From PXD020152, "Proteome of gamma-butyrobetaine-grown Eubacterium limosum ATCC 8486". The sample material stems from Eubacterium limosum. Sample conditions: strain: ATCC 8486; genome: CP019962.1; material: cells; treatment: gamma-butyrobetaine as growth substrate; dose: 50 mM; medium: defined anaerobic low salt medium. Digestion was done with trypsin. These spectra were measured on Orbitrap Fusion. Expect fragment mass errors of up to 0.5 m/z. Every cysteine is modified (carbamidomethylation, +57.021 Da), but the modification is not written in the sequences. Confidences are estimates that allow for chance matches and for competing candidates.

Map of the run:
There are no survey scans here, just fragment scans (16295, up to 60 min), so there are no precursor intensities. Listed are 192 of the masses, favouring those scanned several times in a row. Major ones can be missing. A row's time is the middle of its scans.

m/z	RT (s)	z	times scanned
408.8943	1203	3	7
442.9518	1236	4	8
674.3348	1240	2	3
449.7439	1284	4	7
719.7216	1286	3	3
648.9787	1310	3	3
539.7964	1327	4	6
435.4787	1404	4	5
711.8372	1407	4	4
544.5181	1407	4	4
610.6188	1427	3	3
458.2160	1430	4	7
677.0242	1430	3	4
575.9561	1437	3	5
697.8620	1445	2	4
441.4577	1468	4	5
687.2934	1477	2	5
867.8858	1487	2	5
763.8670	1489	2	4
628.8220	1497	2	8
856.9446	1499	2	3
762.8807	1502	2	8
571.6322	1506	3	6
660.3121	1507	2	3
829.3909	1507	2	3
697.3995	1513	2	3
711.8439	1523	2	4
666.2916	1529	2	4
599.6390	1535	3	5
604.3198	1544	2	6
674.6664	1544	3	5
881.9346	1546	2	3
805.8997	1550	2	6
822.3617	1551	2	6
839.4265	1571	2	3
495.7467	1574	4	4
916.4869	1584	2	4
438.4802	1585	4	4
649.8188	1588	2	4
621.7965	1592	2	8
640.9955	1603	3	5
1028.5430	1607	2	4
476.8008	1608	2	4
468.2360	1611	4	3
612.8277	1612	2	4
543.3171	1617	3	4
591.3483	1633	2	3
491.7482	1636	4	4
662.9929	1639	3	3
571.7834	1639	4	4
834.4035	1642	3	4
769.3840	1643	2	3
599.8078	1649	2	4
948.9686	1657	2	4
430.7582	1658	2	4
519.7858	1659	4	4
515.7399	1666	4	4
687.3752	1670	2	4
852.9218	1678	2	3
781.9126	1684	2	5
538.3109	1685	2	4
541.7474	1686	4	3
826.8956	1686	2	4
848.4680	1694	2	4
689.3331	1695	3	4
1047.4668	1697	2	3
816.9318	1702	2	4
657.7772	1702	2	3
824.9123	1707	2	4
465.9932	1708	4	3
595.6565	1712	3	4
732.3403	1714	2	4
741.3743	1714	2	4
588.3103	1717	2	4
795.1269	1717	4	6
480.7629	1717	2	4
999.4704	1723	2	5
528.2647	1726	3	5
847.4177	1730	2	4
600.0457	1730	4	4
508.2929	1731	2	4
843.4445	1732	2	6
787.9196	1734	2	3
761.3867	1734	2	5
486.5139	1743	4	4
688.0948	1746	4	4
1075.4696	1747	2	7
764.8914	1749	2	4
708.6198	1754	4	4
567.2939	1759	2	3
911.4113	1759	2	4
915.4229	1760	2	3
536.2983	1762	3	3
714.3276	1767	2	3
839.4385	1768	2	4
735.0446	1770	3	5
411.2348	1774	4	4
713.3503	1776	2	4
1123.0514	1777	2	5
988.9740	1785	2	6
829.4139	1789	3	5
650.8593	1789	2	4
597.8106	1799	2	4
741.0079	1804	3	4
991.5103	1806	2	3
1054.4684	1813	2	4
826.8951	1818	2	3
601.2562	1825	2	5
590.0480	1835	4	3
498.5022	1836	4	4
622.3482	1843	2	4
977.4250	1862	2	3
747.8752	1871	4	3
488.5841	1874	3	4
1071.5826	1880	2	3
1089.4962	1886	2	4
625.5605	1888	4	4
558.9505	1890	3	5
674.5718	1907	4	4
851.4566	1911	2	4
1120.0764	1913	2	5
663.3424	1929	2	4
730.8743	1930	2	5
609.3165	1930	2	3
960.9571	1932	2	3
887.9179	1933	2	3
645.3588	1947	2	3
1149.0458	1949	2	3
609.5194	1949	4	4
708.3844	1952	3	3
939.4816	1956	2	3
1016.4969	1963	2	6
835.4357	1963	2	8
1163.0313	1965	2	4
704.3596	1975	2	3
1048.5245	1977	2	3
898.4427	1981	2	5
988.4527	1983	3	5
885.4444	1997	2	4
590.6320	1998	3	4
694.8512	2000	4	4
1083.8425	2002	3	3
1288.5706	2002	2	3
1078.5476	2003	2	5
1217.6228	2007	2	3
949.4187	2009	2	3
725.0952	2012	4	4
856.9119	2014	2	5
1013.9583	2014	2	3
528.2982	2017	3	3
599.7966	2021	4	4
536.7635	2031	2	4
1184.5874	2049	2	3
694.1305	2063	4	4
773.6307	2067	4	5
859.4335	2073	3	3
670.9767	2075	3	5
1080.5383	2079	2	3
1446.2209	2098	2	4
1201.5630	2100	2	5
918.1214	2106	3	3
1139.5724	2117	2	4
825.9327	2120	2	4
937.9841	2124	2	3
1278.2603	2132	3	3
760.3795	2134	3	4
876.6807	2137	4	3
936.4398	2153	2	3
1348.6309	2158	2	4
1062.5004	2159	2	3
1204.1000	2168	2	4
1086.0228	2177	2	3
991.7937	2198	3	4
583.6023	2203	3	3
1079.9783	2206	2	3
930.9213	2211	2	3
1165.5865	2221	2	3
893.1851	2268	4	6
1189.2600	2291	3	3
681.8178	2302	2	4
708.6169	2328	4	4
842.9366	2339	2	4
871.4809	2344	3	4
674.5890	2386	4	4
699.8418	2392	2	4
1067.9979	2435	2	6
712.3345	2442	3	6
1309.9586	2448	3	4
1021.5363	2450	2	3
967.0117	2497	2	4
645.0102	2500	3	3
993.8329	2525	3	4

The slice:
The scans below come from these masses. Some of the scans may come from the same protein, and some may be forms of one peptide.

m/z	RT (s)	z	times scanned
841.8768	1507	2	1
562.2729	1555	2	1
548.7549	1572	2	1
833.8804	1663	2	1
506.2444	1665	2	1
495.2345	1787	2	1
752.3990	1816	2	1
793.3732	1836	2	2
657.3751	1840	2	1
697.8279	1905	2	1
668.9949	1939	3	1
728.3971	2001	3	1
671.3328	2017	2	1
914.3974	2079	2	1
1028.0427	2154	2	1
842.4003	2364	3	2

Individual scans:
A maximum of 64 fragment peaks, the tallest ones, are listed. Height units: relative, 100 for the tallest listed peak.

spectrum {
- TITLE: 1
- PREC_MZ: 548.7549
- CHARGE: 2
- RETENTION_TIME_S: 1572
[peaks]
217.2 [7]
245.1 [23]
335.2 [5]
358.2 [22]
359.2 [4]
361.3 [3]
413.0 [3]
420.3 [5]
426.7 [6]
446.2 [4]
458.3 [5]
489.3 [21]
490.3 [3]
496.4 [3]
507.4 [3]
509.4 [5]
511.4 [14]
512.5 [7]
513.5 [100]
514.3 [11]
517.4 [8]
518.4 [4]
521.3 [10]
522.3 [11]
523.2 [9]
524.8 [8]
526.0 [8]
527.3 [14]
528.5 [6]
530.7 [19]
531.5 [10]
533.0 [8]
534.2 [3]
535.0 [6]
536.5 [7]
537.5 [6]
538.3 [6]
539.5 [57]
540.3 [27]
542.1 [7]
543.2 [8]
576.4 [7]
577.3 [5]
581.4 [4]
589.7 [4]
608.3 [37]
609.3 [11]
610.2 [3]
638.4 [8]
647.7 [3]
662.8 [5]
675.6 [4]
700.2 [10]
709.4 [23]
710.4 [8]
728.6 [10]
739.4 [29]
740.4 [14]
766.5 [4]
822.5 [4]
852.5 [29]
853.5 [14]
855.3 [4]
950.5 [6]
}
Marked peaks: 420.3 y_3 +CLK | 521.3 y_4 +T | 608.3 y_5 +S | 739.4 y_6 +M | 852.5 y_7 +L | 245.1 b_2 +DE | 358.2 b_3 +L | 489.3 b_4 +M | 576.4 b_5 +S | 950.5 b_8 +TCL | 217.2 a_2 | 539.5 prec-H2O²⁺ | 359.2 b_3+i | 490.3 b_4+i | 609.3 y_5+i | 740.4 y_6+i | 853.5 y_7+i
Ranked matches:
- DELMSTCLK, almost certain

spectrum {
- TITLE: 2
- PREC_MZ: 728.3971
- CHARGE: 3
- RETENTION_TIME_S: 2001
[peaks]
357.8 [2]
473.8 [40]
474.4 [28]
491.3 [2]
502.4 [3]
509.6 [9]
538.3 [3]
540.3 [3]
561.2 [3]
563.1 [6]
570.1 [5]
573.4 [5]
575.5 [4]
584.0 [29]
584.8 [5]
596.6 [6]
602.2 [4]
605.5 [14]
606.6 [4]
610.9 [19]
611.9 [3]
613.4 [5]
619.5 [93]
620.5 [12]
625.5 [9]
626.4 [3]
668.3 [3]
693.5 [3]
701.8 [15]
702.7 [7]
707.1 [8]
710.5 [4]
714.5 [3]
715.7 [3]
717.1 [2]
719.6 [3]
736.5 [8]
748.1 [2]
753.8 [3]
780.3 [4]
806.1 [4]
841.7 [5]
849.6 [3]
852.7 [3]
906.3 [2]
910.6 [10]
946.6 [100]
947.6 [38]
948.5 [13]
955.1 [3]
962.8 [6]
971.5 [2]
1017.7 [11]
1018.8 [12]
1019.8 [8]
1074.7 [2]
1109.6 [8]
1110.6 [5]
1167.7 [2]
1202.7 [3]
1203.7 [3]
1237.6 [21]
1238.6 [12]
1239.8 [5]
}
Marked peaks: 502.4 y_4 | 573.4 y_5 +A | 736.5 y_6 +Y | 849.6 y_7 +L | 946.6 y_8 +P | 473.8 y_8²⁺ | 1017.7 y_9 +A | 509.6 y_9²⁺ | 1202.7 y_11 +NA | 971.5 y_17²⁺ | 625.5 b_5 | 491.3 b_8²⁺ +QVE | 584.0 b_10²⁺ +NA | 1237.6 b_11 +A | 619.5 b_11²⁺ | 806.1 b_14²⁺ +PLY | 841.7 b_15²⁺ +A | 626.4 b_5+i | 947.6 y_8+i | 1203.7 y_11+i | 1238.6 b_11+i
Ranked matches:
- KIYGYQVENAAPLYAEILK, almost certain

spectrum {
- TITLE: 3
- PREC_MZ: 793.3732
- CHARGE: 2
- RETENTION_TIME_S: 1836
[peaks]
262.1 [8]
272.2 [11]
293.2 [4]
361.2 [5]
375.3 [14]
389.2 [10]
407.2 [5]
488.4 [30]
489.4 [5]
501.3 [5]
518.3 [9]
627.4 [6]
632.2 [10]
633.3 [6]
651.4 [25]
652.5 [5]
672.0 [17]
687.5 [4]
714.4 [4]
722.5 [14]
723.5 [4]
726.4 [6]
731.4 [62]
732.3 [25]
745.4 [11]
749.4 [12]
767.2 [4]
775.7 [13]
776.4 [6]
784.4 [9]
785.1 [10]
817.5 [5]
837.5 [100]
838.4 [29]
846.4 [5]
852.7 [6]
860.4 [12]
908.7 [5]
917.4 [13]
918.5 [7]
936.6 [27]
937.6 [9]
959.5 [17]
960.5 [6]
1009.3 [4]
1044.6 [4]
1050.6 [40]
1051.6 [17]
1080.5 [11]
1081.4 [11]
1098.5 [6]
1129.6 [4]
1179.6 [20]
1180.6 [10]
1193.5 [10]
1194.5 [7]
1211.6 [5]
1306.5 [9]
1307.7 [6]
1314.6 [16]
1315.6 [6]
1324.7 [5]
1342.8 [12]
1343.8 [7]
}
Marked peaks: 262.1 y_2 +DK | 375.3 y_3 +L | 488.4 y_4 +L | 651.4 y_5 +Y | 722.5 y_6 +A | 837.5 y_7 +D | 936.6 y_8 +V | 1050.6 y_9 +N | 1179.6 y_10 +E | 1342.8 y_11 +Y | 672.0 y_11²⁺ | 407.2 b_3 +ENY | 749.4 b_6 +ENV | 1098.5 b_9 +DAY | 1211.6 b_10 +L | 389.2 b_3-H2O | 518.3 b_4-H2O | 632.2 b_5-H2O | 731.4 b_6-H2O | 846.4 b_7-H2O | 917.4 b_8-H2O | 1080.5 b_9-H2O | 1193.5 b_10-H2O | 784.4 prec-H2O²⁺ | 489.4 y_4+i | 652.5 y_5+i | 723.5 y_6+i | 838.4 y_7+i | 937.6 y_8+i | 1051.6 y_9+i | 1180.6 y_10+i | 1343.8 y_11+i
Ranked matches:
- ENYENVDAYLLDK, almost certain

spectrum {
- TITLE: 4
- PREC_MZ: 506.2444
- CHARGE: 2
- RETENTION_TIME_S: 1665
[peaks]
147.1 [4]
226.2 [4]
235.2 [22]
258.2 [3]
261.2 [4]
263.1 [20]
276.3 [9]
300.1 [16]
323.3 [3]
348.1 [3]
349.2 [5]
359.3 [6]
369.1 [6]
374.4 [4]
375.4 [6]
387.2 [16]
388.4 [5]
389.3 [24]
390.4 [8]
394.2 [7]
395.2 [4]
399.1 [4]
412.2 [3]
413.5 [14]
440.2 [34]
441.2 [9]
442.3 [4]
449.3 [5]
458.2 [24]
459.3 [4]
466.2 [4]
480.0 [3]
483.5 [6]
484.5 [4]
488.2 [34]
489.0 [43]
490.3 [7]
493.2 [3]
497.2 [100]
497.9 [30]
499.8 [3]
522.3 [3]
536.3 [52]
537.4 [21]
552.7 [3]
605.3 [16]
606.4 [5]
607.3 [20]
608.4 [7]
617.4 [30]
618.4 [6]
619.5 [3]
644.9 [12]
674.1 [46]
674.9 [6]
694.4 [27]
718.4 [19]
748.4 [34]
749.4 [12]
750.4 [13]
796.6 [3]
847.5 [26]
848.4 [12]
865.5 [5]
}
Marked peaks: 147.1 y_1 +K | 276.3 y_2 +E | 389.3 y_3 +L | 536.3 y_4 +F | 607.3 y_5 +A | 694.4 y_6 +S | 413.5 y_7²⁺ +M | 258.2 y_2-H2O | 300.1 b_3-H2O | 387.2 b_4-H2O | 458.2 b_5-H2O | 605.3 b_6-H2O | 718.4 b_7-H2O | 847.5 b_8-H2O | 497.2 prec-H2O²⁺ | 390.4 y_3+i | 459.3 b_5-H2O+i | 537.4 y_4+i | 606.4 b_6-H2O+i | 608.4 y_5+i | 848.4 b_8-H2O+i
Ranked matches:
- EGMSAFLEK, almost certain

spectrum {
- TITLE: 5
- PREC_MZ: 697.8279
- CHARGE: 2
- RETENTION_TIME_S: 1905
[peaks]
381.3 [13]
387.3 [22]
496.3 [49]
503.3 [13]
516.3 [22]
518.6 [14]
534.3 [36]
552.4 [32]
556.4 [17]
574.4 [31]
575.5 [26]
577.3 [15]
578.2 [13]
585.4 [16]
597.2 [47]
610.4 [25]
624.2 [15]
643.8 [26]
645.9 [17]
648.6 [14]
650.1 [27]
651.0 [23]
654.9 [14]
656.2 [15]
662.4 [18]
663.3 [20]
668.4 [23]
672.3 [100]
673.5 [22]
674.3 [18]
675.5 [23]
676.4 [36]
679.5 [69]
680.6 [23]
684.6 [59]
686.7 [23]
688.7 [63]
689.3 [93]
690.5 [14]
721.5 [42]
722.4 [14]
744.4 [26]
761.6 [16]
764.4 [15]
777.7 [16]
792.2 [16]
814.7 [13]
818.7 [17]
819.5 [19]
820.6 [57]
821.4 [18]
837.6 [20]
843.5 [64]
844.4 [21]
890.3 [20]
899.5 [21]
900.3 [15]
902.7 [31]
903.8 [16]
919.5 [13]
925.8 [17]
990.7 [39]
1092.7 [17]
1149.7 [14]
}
Marked peaks: 381.3 y_3 +FSK | 496.3 y_4 +D | 597.2 y_5 +T | 843.5 y_7 +FV | 990.7 y_8 +F | 552.4 b_5 | 899.5 b_8 +FVT | 387.3 b_4-H2O | 534.3 b_5-H2O | 688.7 prec-H2O²⁺ | 844.4 y_7+i | 900.3 b_8+i
Ranked matches:
- SSETFFVTDFSK, almost certain

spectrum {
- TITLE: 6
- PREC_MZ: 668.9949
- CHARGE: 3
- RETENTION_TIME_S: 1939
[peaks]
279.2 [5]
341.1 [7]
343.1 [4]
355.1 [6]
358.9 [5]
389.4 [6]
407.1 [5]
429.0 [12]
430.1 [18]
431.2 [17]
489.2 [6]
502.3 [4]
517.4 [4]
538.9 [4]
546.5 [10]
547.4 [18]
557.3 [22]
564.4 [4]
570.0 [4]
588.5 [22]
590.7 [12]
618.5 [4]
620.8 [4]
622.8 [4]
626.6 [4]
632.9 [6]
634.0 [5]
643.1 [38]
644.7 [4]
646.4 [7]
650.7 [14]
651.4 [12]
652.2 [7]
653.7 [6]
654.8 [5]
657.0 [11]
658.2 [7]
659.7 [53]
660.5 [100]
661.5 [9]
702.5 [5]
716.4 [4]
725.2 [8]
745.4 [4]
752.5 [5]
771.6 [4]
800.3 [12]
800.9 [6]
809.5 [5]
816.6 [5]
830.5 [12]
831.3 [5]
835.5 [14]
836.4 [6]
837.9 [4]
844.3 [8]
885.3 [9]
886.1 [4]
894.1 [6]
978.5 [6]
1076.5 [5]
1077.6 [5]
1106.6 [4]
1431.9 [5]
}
Marked peaks: 557.3 y_5 | 279.2 y_5²⁺ | 830.5 y_8 +N[+0.9840]GT | 894.1 y_18²⁺ | 389.4 b_4 | 517.4 b_6 +GA | 745.4 b_8 +DI | 816.6 b_9 +A | 1076.5 b_11 +EM | 538.9 b_11²⁺ | 588.5 b_12²⁺ +V | 725.2 b_15²⁺ +N[+0.9840]GT | 343.1 y_3-H2O | 835.5 y_17-H2O²⁺ | 800.3 y_16-H2O²⁺ or y_16-NH3²⁺ | 885.3 y_18-H2O²⁺ or y_18-NH3²⁺ | 831.3 y_8+i
Ranked matches:
- AFVAGADIAEMVN[+0.9840]GTPVEGR, more likely than not

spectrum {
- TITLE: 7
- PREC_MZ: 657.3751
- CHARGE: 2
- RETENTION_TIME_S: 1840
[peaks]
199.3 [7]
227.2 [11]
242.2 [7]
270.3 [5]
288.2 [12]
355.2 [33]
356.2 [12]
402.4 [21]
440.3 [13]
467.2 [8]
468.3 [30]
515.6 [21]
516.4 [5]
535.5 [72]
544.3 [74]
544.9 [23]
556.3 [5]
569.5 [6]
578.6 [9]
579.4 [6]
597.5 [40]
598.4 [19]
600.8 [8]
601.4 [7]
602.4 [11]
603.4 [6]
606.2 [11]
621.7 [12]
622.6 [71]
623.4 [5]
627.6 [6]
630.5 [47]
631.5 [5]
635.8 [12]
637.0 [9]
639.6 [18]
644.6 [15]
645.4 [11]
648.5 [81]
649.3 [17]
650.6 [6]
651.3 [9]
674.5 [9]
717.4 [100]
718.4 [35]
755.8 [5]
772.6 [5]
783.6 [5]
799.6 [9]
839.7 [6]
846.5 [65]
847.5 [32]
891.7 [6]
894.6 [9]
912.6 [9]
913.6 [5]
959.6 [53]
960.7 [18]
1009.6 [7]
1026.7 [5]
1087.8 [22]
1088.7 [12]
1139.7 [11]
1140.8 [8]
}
Marked peaks: 288.2 y_2 +IR | 402.4 y_3 +N | 515.6 y_4 +I | 602.4 y_5 +S | 717.4 y_6 +N[+0.9840] | 846.5 y_7 +E | 959.6 y_8 +L | 1087.8 y_9 +Q | 544.3 y_9²⁺ | 227.2 b_2 +LI | 355.2 b_3 +Q | 468.3 b_4 +L | 597.5 b_5 +E | 799.6 b_7 +N[+0.9840]S | 912.6 b_8 +I | 1026.7 b_9 +N | 1139.7 b_10 +I | 270.3 y_2-H2O | 894.6 b_8-H2O | 1009.6 b_9-NH3 | 199.3 a_2 | 440.3 a_4 | 569.5 a_5 | 648.5 prec-H2O²⁺ | 516.4 y_4+i | 598.4 b_5+i | 718.4 y_6+i | 847.5 y_7+i | 913.6 b_8+i | 960.7 y_8+i | 1088.7 y_9+i | 1140.8 b_10+i
Ranked matches:
- LIQLEN[+0.9840]SINIR, highly likely

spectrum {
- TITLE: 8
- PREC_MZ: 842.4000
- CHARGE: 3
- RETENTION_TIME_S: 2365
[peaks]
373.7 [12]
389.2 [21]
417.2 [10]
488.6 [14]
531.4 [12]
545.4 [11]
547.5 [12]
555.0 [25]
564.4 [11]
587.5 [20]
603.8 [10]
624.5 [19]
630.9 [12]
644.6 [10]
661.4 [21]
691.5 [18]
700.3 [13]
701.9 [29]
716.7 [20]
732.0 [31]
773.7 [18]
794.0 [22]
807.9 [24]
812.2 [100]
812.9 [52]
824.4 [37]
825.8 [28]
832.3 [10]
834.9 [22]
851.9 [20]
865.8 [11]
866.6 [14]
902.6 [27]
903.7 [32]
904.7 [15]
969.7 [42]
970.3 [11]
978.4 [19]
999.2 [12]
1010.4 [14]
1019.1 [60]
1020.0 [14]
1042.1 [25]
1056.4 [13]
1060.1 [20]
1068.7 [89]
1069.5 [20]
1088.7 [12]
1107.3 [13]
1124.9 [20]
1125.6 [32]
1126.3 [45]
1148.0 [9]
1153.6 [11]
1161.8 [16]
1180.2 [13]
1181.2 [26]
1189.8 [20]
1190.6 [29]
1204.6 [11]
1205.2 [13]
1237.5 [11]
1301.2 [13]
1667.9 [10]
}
Marked peaks: -
Ranked matches: no confident match

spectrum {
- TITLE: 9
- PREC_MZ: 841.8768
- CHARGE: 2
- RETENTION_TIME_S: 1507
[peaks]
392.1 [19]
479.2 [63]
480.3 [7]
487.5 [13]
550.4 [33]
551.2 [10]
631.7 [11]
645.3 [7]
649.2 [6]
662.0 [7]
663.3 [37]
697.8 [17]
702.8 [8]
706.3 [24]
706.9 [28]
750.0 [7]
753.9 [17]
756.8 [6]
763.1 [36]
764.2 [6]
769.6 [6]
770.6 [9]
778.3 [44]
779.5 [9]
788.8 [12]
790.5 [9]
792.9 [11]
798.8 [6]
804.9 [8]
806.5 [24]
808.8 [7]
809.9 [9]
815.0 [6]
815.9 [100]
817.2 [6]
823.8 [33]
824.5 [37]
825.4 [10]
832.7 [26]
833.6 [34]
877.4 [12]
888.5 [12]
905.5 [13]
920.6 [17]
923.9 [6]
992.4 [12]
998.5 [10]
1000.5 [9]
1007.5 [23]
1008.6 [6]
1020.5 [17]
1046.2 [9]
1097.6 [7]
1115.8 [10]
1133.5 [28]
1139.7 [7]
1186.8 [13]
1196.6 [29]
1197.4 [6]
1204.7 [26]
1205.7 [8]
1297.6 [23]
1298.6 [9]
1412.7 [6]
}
Marked peaks: 392.1 y_3 +GCR | 479.2 y_4 +S | 550.4 y_5 +A | 663.3 y_6 +L | 778.3 y_7 +D | 877.4 y_8 +V | 992.4 y_9 +D | 1139.7 y_10 +M[+15.9949] | 1196.6 y_11 +G | 1297.6 y_12 +T | 649.2 y_12²⁺ | 706.3 y_13²⁺ +N | 763.1 y_14²⁺ +I | 487.5 b_5 | 806.5 b_8 +GM[+15.9949]D | 905.5 b_9 +V | 1020.5 b_10 +D | 1133.5 b_11 +L | 1204.7 b_12 +A | 645.3 y_6-H2O | 888.5 b_9-NH3 | 832.7 prec-H2O²⁺ | 480.3 y_4+i | 551.2 y_5+i | 779.5 y_7+i | 1197.4 y_11+i | 1205.7 b_12+i | 1298.6 y_12+i
Ranked matches:
- SAINTGM[+15.9949]DVDLASGCR, almost certain

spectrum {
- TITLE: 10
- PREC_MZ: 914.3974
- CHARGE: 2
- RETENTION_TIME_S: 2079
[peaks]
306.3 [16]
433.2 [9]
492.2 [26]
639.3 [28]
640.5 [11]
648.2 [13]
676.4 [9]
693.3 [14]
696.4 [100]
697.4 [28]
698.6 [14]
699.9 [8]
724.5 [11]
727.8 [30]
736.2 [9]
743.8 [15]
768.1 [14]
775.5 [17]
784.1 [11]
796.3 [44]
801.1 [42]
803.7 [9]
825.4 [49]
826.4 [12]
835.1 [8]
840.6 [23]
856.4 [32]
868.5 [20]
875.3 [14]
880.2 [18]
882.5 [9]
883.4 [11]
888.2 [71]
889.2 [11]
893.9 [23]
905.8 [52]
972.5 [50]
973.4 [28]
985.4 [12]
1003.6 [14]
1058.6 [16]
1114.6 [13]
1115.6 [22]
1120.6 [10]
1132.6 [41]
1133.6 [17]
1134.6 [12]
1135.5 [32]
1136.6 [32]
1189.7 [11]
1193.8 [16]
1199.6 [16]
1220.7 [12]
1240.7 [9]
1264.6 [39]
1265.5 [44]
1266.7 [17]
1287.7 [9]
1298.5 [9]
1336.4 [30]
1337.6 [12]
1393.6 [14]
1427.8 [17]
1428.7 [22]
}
Marked peaks: 306.3 y_2 +MR | 492.2 y_4 +GE | 639.3 y_5 +F | 696.4 y_6 +G | 825.4 y_7 +E | 972.5 y_8 +F | 1135.5 y_9 +Y | 1264.6 y_10 +E | 1427.8 y_11 +Y | 693.3 b_6 | 856.4 b_7 +Y | 1003.6 b_8 +F | 1132.6 b_9 +E | 1393.6 b_12 +GFG | 985.4 b_8-H2O | 1114.6 b_9-H2O | 905.8 prec-H2O²⁺ | 697.4 y_6+i | 826.4 y_7+i | 973.4 y_8+i | 1133.6 b_9+i
Ranked matches:
- IDATYEYFEGFGEMR, almost certain

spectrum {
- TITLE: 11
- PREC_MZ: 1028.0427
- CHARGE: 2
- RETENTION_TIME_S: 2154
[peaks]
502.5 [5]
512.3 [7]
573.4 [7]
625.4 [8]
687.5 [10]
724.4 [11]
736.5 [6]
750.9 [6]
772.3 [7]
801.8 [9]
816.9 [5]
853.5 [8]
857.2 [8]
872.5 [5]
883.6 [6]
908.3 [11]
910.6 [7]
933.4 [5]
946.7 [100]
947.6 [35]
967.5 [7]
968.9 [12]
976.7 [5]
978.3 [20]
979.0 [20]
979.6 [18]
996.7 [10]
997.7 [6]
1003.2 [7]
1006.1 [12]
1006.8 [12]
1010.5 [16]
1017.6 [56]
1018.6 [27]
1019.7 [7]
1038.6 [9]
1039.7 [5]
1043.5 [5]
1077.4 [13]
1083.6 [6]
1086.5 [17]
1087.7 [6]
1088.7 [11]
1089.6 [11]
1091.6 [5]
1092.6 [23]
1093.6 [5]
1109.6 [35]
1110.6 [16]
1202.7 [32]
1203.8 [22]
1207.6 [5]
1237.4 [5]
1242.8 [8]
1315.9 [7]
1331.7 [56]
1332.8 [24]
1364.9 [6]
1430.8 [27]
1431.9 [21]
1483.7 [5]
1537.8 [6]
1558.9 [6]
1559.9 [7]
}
Against scan 2, this peptide measures about 128.10 Da lighter. Recurring here: that scan's y_4, y_5, y_6, y_8, y_9 and y_11. Moved by the same mass: that scan's b_11 to 1109.6 (b_10 here).
Marked peaks: 502.5 y_4 | 573.4 y_5 +A | 736.5 y_6 +Y | 946.7 y_8 +PL | 1017.6 y_9 +A | 1088.7 y_10 +A | 1202.7 y_11 +N | 1331.7 y_12 +E | 1430.8 y_13 +V | 1558.9 y_14 +Q | 625.4 b_5 | 724.4 b_6 +V | 853.5 b_7 +E | 967.5 b_8 +N | 1038.6 b_9 +A | 1109.6 b_10 +A | 1091.6 b_10-H2O | 1092.6 b_10-NH3 | 1010.5 a_9 | 947.6 y_8+i | 1018.6 y_9+i | 1039.7 b_9+i | 1093.6 b_10-NH3+i | 1110.6 b_10+i | 1203.8 y_11+i | 1332.8 y_12+i | 1431.9 y_13+i | 1559.9 y_14+i
Ranked matches:
- IYGYQVENAAPLYAEILK, almost certain

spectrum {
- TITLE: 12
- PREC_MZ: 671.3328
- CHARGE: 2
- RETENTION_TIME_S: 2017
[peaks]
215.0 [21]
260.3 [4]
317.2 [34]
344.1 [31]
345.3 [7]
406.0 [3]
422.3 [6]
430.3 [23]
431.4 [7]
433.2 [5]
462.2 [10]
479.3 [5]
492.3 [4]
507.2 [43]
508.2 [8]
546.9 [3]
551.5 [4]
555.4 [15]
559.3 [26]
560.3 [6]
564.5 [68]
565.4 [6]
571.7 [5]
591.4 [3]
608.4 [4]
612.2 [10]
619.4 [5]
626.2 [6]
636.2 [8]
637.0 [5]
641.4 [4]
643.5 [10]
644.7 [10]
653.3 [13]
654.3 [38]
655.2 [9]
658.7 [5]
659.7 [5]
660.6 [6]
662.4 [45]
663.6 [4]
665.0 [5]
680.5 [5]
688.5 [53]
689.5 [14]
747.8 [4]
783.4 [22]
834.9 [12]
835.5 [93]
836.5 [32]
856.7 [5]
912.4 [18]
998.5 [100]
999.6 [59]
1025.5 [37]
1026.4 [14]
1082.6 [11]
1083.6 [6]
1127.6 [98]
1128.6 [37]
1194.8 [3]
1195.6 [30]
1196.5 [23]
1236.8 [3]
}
Marked peaks: 260.3 y_2 +LK | 317.2 y_3 +G | 430.3 y_4 +L | 559.3 y_5 +E | 688.5 y_6 +E | 835.5 y_7 +F | 998.5 y_8 +Y | 1127.6 y_9 +E | 564.5 y_9²⁺ | 215.0 b_2 +DV | 344.1 b_3 +E | 507.2 b_4 +Y | 654.3 b_5 +F | 783.4 b_6 +E | 912.4 b_7 +E | 1025.5 b_8 +L | 1082.6 b_9 +G | 1195.6 b_10 +L | 555.4 y_9-H2O²⁺ | 479.3 a_4 | 662.4 prec-H2O²⁺ | 431.4 y_4+i | 508.2 b_4+i | 560.3 y_5+i | 655.2 b_5+i | 689.5 y_6+i | 836.5 y_7+i | 999.6 y_8+i | 1026.4 b_8+i | 1083.6 b_9+i | 1128.6 y_9+i | 1196.5 b_10+i
Ranked matches:
- DVEYFEELGLK, almost certain

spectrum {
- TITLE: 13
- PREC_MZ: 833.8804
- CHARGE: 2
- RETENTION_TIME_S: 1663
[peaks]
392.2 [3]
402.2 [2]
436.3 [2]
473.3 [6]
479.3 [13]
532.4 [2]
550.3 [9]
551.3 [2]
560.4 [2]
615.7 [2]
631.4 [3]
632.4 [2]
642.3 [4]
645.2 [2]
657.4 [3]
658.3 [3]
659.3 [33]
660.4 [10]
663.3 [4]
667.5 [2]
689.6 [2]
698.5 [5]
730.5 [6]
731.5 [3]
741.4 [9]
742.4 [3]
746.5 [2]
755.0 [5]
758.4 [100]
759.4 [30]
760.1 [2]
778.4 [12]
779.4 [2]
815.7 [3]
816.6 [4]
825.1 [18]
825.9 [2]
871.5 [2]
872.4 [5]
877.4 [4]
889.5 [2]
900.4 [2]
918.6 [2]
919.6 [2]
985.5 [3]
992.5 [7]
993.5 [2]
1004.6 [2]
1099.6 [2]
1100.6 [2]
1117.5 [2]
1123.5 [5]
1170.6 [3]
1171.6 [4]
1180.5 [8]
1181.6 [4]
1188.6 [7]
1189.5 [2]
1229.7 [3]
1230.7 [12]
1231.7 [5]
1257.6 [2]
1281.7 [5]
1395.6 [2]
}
Compared with scan 9, this peptide measures about 15.99 Da lighter. Shared peaks include that scan's y_3, y_4, y_5, y_6, y_7, y_8 and y_9. Shifted by that mass: that scan's b_9 to 889.5, b_10 to 1004.6, b_11 to 1117.5, b_12 to 1188.6, y_10 to 1123.5.
Marked peaks: 392.2 y_3 +GCR | 479.3 y_4 +S | 550.3 y_5 +A | 663.3 y_6 +L | 778.4 y_7 +D | 877.4 y_8 +V | 992.5 y_9 +D | 1123.5 y_10 +M | 1180.5 y_11 +G | 1281.7 y_12 +T | 1395.6 y_13 +N | 698.5 y_13²⁺ | 755.0 y_14²⁺ +I | 889.5 b_9 | 1004.6 b_10 +D | 1117.5 b_11 +L | 1188.6 b_12 +A | 645.2 y_6-H2O | 657.4 b_7-H2O | 871.5 b_9-H2O | 872.4 b_9-NH3 | 1099.6 b_11-H2O | 1100.6 b_11-NH3 | 1170.6 b_12-H2O | 1171.6 b_12-NH3 | 1257.6 b_13-H2O | 825.1 prec-H2O²⁺ | 551.3 y_5+i | 779.4 y_7+i | 993.5 y_9+i | 1181.6 y_11+i | 1189.5 b_12+i
Ranked matches:
- SAINTGMDVDLASGCR, almost certain

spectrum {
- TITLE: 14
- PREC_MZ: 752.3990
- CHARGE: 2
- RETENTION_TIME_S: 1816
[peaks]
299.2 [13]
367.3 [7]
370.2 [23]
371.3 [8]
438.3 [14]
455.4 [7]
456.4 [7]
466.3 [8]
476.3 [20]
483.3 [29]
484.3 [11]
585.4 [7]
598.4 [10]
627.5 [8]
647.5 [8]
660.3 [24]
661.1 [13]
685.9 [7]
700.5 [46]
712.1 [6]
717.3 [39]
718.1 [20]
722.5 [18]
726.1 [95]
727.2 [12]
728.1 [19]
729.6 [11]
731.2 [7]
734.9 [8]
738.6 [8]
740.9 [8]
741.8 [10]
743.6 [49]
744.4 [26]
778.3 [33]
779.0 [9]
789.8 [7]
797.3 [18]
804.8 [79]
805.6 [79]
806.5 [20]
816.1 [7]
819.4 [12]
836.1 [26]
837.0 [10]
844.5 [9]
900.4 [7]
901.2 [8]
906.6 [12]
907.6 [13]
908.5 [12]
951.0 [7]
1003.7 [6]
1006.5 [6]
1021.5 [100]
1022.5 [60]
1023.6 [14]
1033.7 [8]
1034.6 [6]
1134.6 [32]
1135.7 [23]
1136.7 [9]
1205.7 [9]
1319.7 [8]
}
Marked peaks: 476.3 y_4 | 819.4 y_7 +ETL | 906.6 y_8 +S | 1021.5 y_9 +N[+0.9840] | 1134.6 y_10 +L | 1205.7 y_11 +A | 1319.7 y_12 +N | 660.3 y_12²⁺ | 717.3 y_13²⁺ +L | 299.2 b_3 +ALN | 370.2 b_4 +A | 483.3 b_5 +L | 598.4 b_6 +N[+0.9840] | 466.3 b_5-NH3 | 797.3 b_8-NH3 | 455.4 a_5 | 743.6 prec-H2O²⁺ | 484.3 b_5+i | 1022.5 y_9+i | 1135.7 y_10+i
Ranked matches:
- ALNALN[+0.9840]SETLSELK, almost certain

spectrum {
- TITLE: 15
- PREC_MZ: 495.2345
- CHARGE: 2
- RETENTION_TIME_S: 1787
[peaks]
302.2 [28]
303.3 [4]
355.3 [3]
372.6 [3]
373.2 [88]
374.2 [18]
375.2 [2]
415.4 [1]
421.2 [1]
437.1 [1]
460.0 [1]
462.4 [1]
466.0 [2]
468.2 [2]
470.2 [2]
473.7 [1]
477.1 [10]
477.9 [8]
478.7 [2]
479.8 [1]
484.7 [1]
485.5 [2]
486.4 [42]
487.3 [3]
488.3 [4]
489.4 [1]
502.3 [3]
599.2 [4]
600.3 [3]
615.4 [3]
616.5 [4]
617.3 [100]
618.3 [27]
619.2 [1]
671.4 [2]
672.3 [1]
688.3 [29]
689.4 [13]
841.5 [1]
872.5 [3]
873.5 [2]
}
Marked peaks: 302.2 y_3 +PSV | 373.2 y_4 +A | 502.3 y_5 +E | 615.4 y_6 +L | 488.3 b_4 | 617.3 b_5 +E | 688.3 b_6 +A | 872.5 b_8 +PS | 355.3 y_4-H2O | 470.2 b_4-H2O | 599.2 b_5-H2O | 486.4 prec-H2O²⁺ | 374.2 y_4+i | 489.4 b_4+i | 618.3 b_5+i | 689.4 b_6+i | 873.5 b_8+i
Ranked matches:
- ENMLEAPSV, almost certain

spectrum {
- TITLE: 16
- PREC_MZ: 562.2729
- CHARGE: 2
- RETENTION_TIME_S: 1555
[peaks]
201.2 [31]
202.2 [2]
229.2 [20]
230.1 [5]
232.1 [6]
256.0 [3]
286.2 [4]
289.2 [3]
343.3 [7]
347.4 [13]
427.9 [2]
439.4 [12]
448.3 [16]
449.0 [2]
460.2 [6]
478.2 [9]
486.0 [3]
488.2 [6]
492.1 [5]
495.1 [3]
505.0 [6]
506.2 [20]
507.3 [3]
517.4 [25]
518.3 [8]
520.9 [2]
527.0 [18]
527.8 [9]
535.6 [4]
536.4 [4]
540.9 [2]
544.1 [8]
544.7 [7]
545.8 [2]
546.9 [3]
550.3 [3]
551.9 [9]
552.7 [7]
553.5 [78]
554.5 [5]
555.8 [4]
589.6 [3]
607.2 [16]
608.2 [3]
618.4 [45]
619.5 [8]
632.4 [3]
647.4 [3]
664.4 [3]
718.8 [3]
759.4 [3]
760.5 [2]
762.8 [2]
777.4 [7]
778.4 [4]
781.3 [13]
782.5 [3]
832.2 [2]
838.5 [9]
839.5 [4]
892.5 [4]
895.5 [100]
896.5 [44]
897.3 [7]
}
Marked peaks: 232.1 y_2 +GR | 347.4 y_3 +D | 460.2 y_4 +L | 517.4 y_5 +G | 618.4 y_6 +T | 781.3 y_7 +Y | 838.5 y_8 +G | 895.5 y_9 +G | 448.3 y_9²⁺ | 229.2 b_2 +DI | 286.2 b_3 +G | 343.3 b_4 +G | 506.2 b_5 +Y | 607.2 b_6 +T | 664.4 b_7 +G | 777.4 b_8 +L | 892.5 b_9 +D | 439.4 y_9-H2O²⁺ | 488.2 b_5-H2O | 759.4 b_8-H2O | 201.2 a_2 | 478.2 a_5 | 553.5 prec-H2O²⁺ | 507.3 b_5+i | 518.3 y_5+i | 608.2 b_6+i | 619.5 y_6+i | 778.4 b_8+i | 782.5 y_7+i | 839.5 y_8+i | 896.5 y_9+i
Ranked matches:
- DIGGYTGLDGR, almost certain

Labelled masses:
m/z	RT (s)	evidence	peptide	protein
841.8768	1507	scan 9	SAINTGM[+15.9949]DVDLASGCR	short-chain-enoyl-CoA hydratase (A0AAC9QTL3)
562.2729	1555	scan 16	DIGGYTGLDGR	Protein-tyrosine-phosphatase (A0AAC9W364)
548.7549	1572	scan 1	DELMSTCLK	short-chain-enoyl-CoA hydratase (A0AAC9QTL3)
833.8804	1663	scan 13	SAINTGMDVDLASGCR	short-chain-enoyl-CoA hydratase (A0AAC9QTL3)
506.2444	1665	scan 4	EGMSAFLEK	short-chain-enoyl-CoA hydratase (A0AAC9QTL3)
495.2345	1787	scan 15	ENMLEAPSV	Protein-tyrosine-phosphatase (A0AAC9W364)
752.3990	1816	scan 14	ALNALN[+0.9840]SETLSELK	short-chain-enoyl-CoA hydratase (A0AAC9QTL3)
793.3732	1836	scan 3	ENYENVDAYLLDK	Protein-tyrosine-phosphatase (A0AAC9W364)
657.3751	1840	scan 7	LIQLEN[+0.9840]SINIR	Protein-tyrosine-phosphatase (A0AAC9W364)
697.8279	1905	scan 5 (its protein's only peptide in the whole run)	SSETFFVTDFSK	Flavodoxin (A0AAC9QY90) (rests on one peptide)
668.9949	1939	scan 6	AFVAGADIAEMVN[+0.9840]GTPVEGR (uncertain)	short-chain-enoyl-CoA hydratase (A0AAC9QTL3), if the peptide is right
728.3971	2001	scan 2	KIYGYQVENAAPLYAEILK	Protein-tyrosine-phosphatase (A0AAC9W364)
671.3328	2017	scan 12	DVEYFEELGLK	Protein-tyrosine-phosphatase (A0AAC9W364)
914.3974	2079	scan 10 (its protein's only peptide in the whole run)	IDATYEYFEGFGEMR	Uncharacterized protein (A0AAC9QSQ8) (rests on one peptide)
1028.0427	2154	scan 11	IYGYQVENAAPLYAEILK	Protein-tyrosine-phosphatase (A0AAC9W364)
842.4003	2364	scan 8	unknown	-

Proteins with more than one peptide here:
- Scans 1, 4, 9, 13 and 14: 4 peptides of short-chain-enoyl-CoA hydratase (B2M23_07590, A0AAC9QTL3). These scans cover residues 22-35, 184-192, 210-225 and 242-250 of its 258 residues. Scan 6 may belong here too.
- Scans 2, 3, 7, 11, 12, 15 and 16: 7 peptides of Protein-tyrosine-phosphatase (B2M23_08665, A0AAC9W364). These scans cover residues 70-91, 111-121, 175-193, 289-301 and 314-322 of its 322 residues.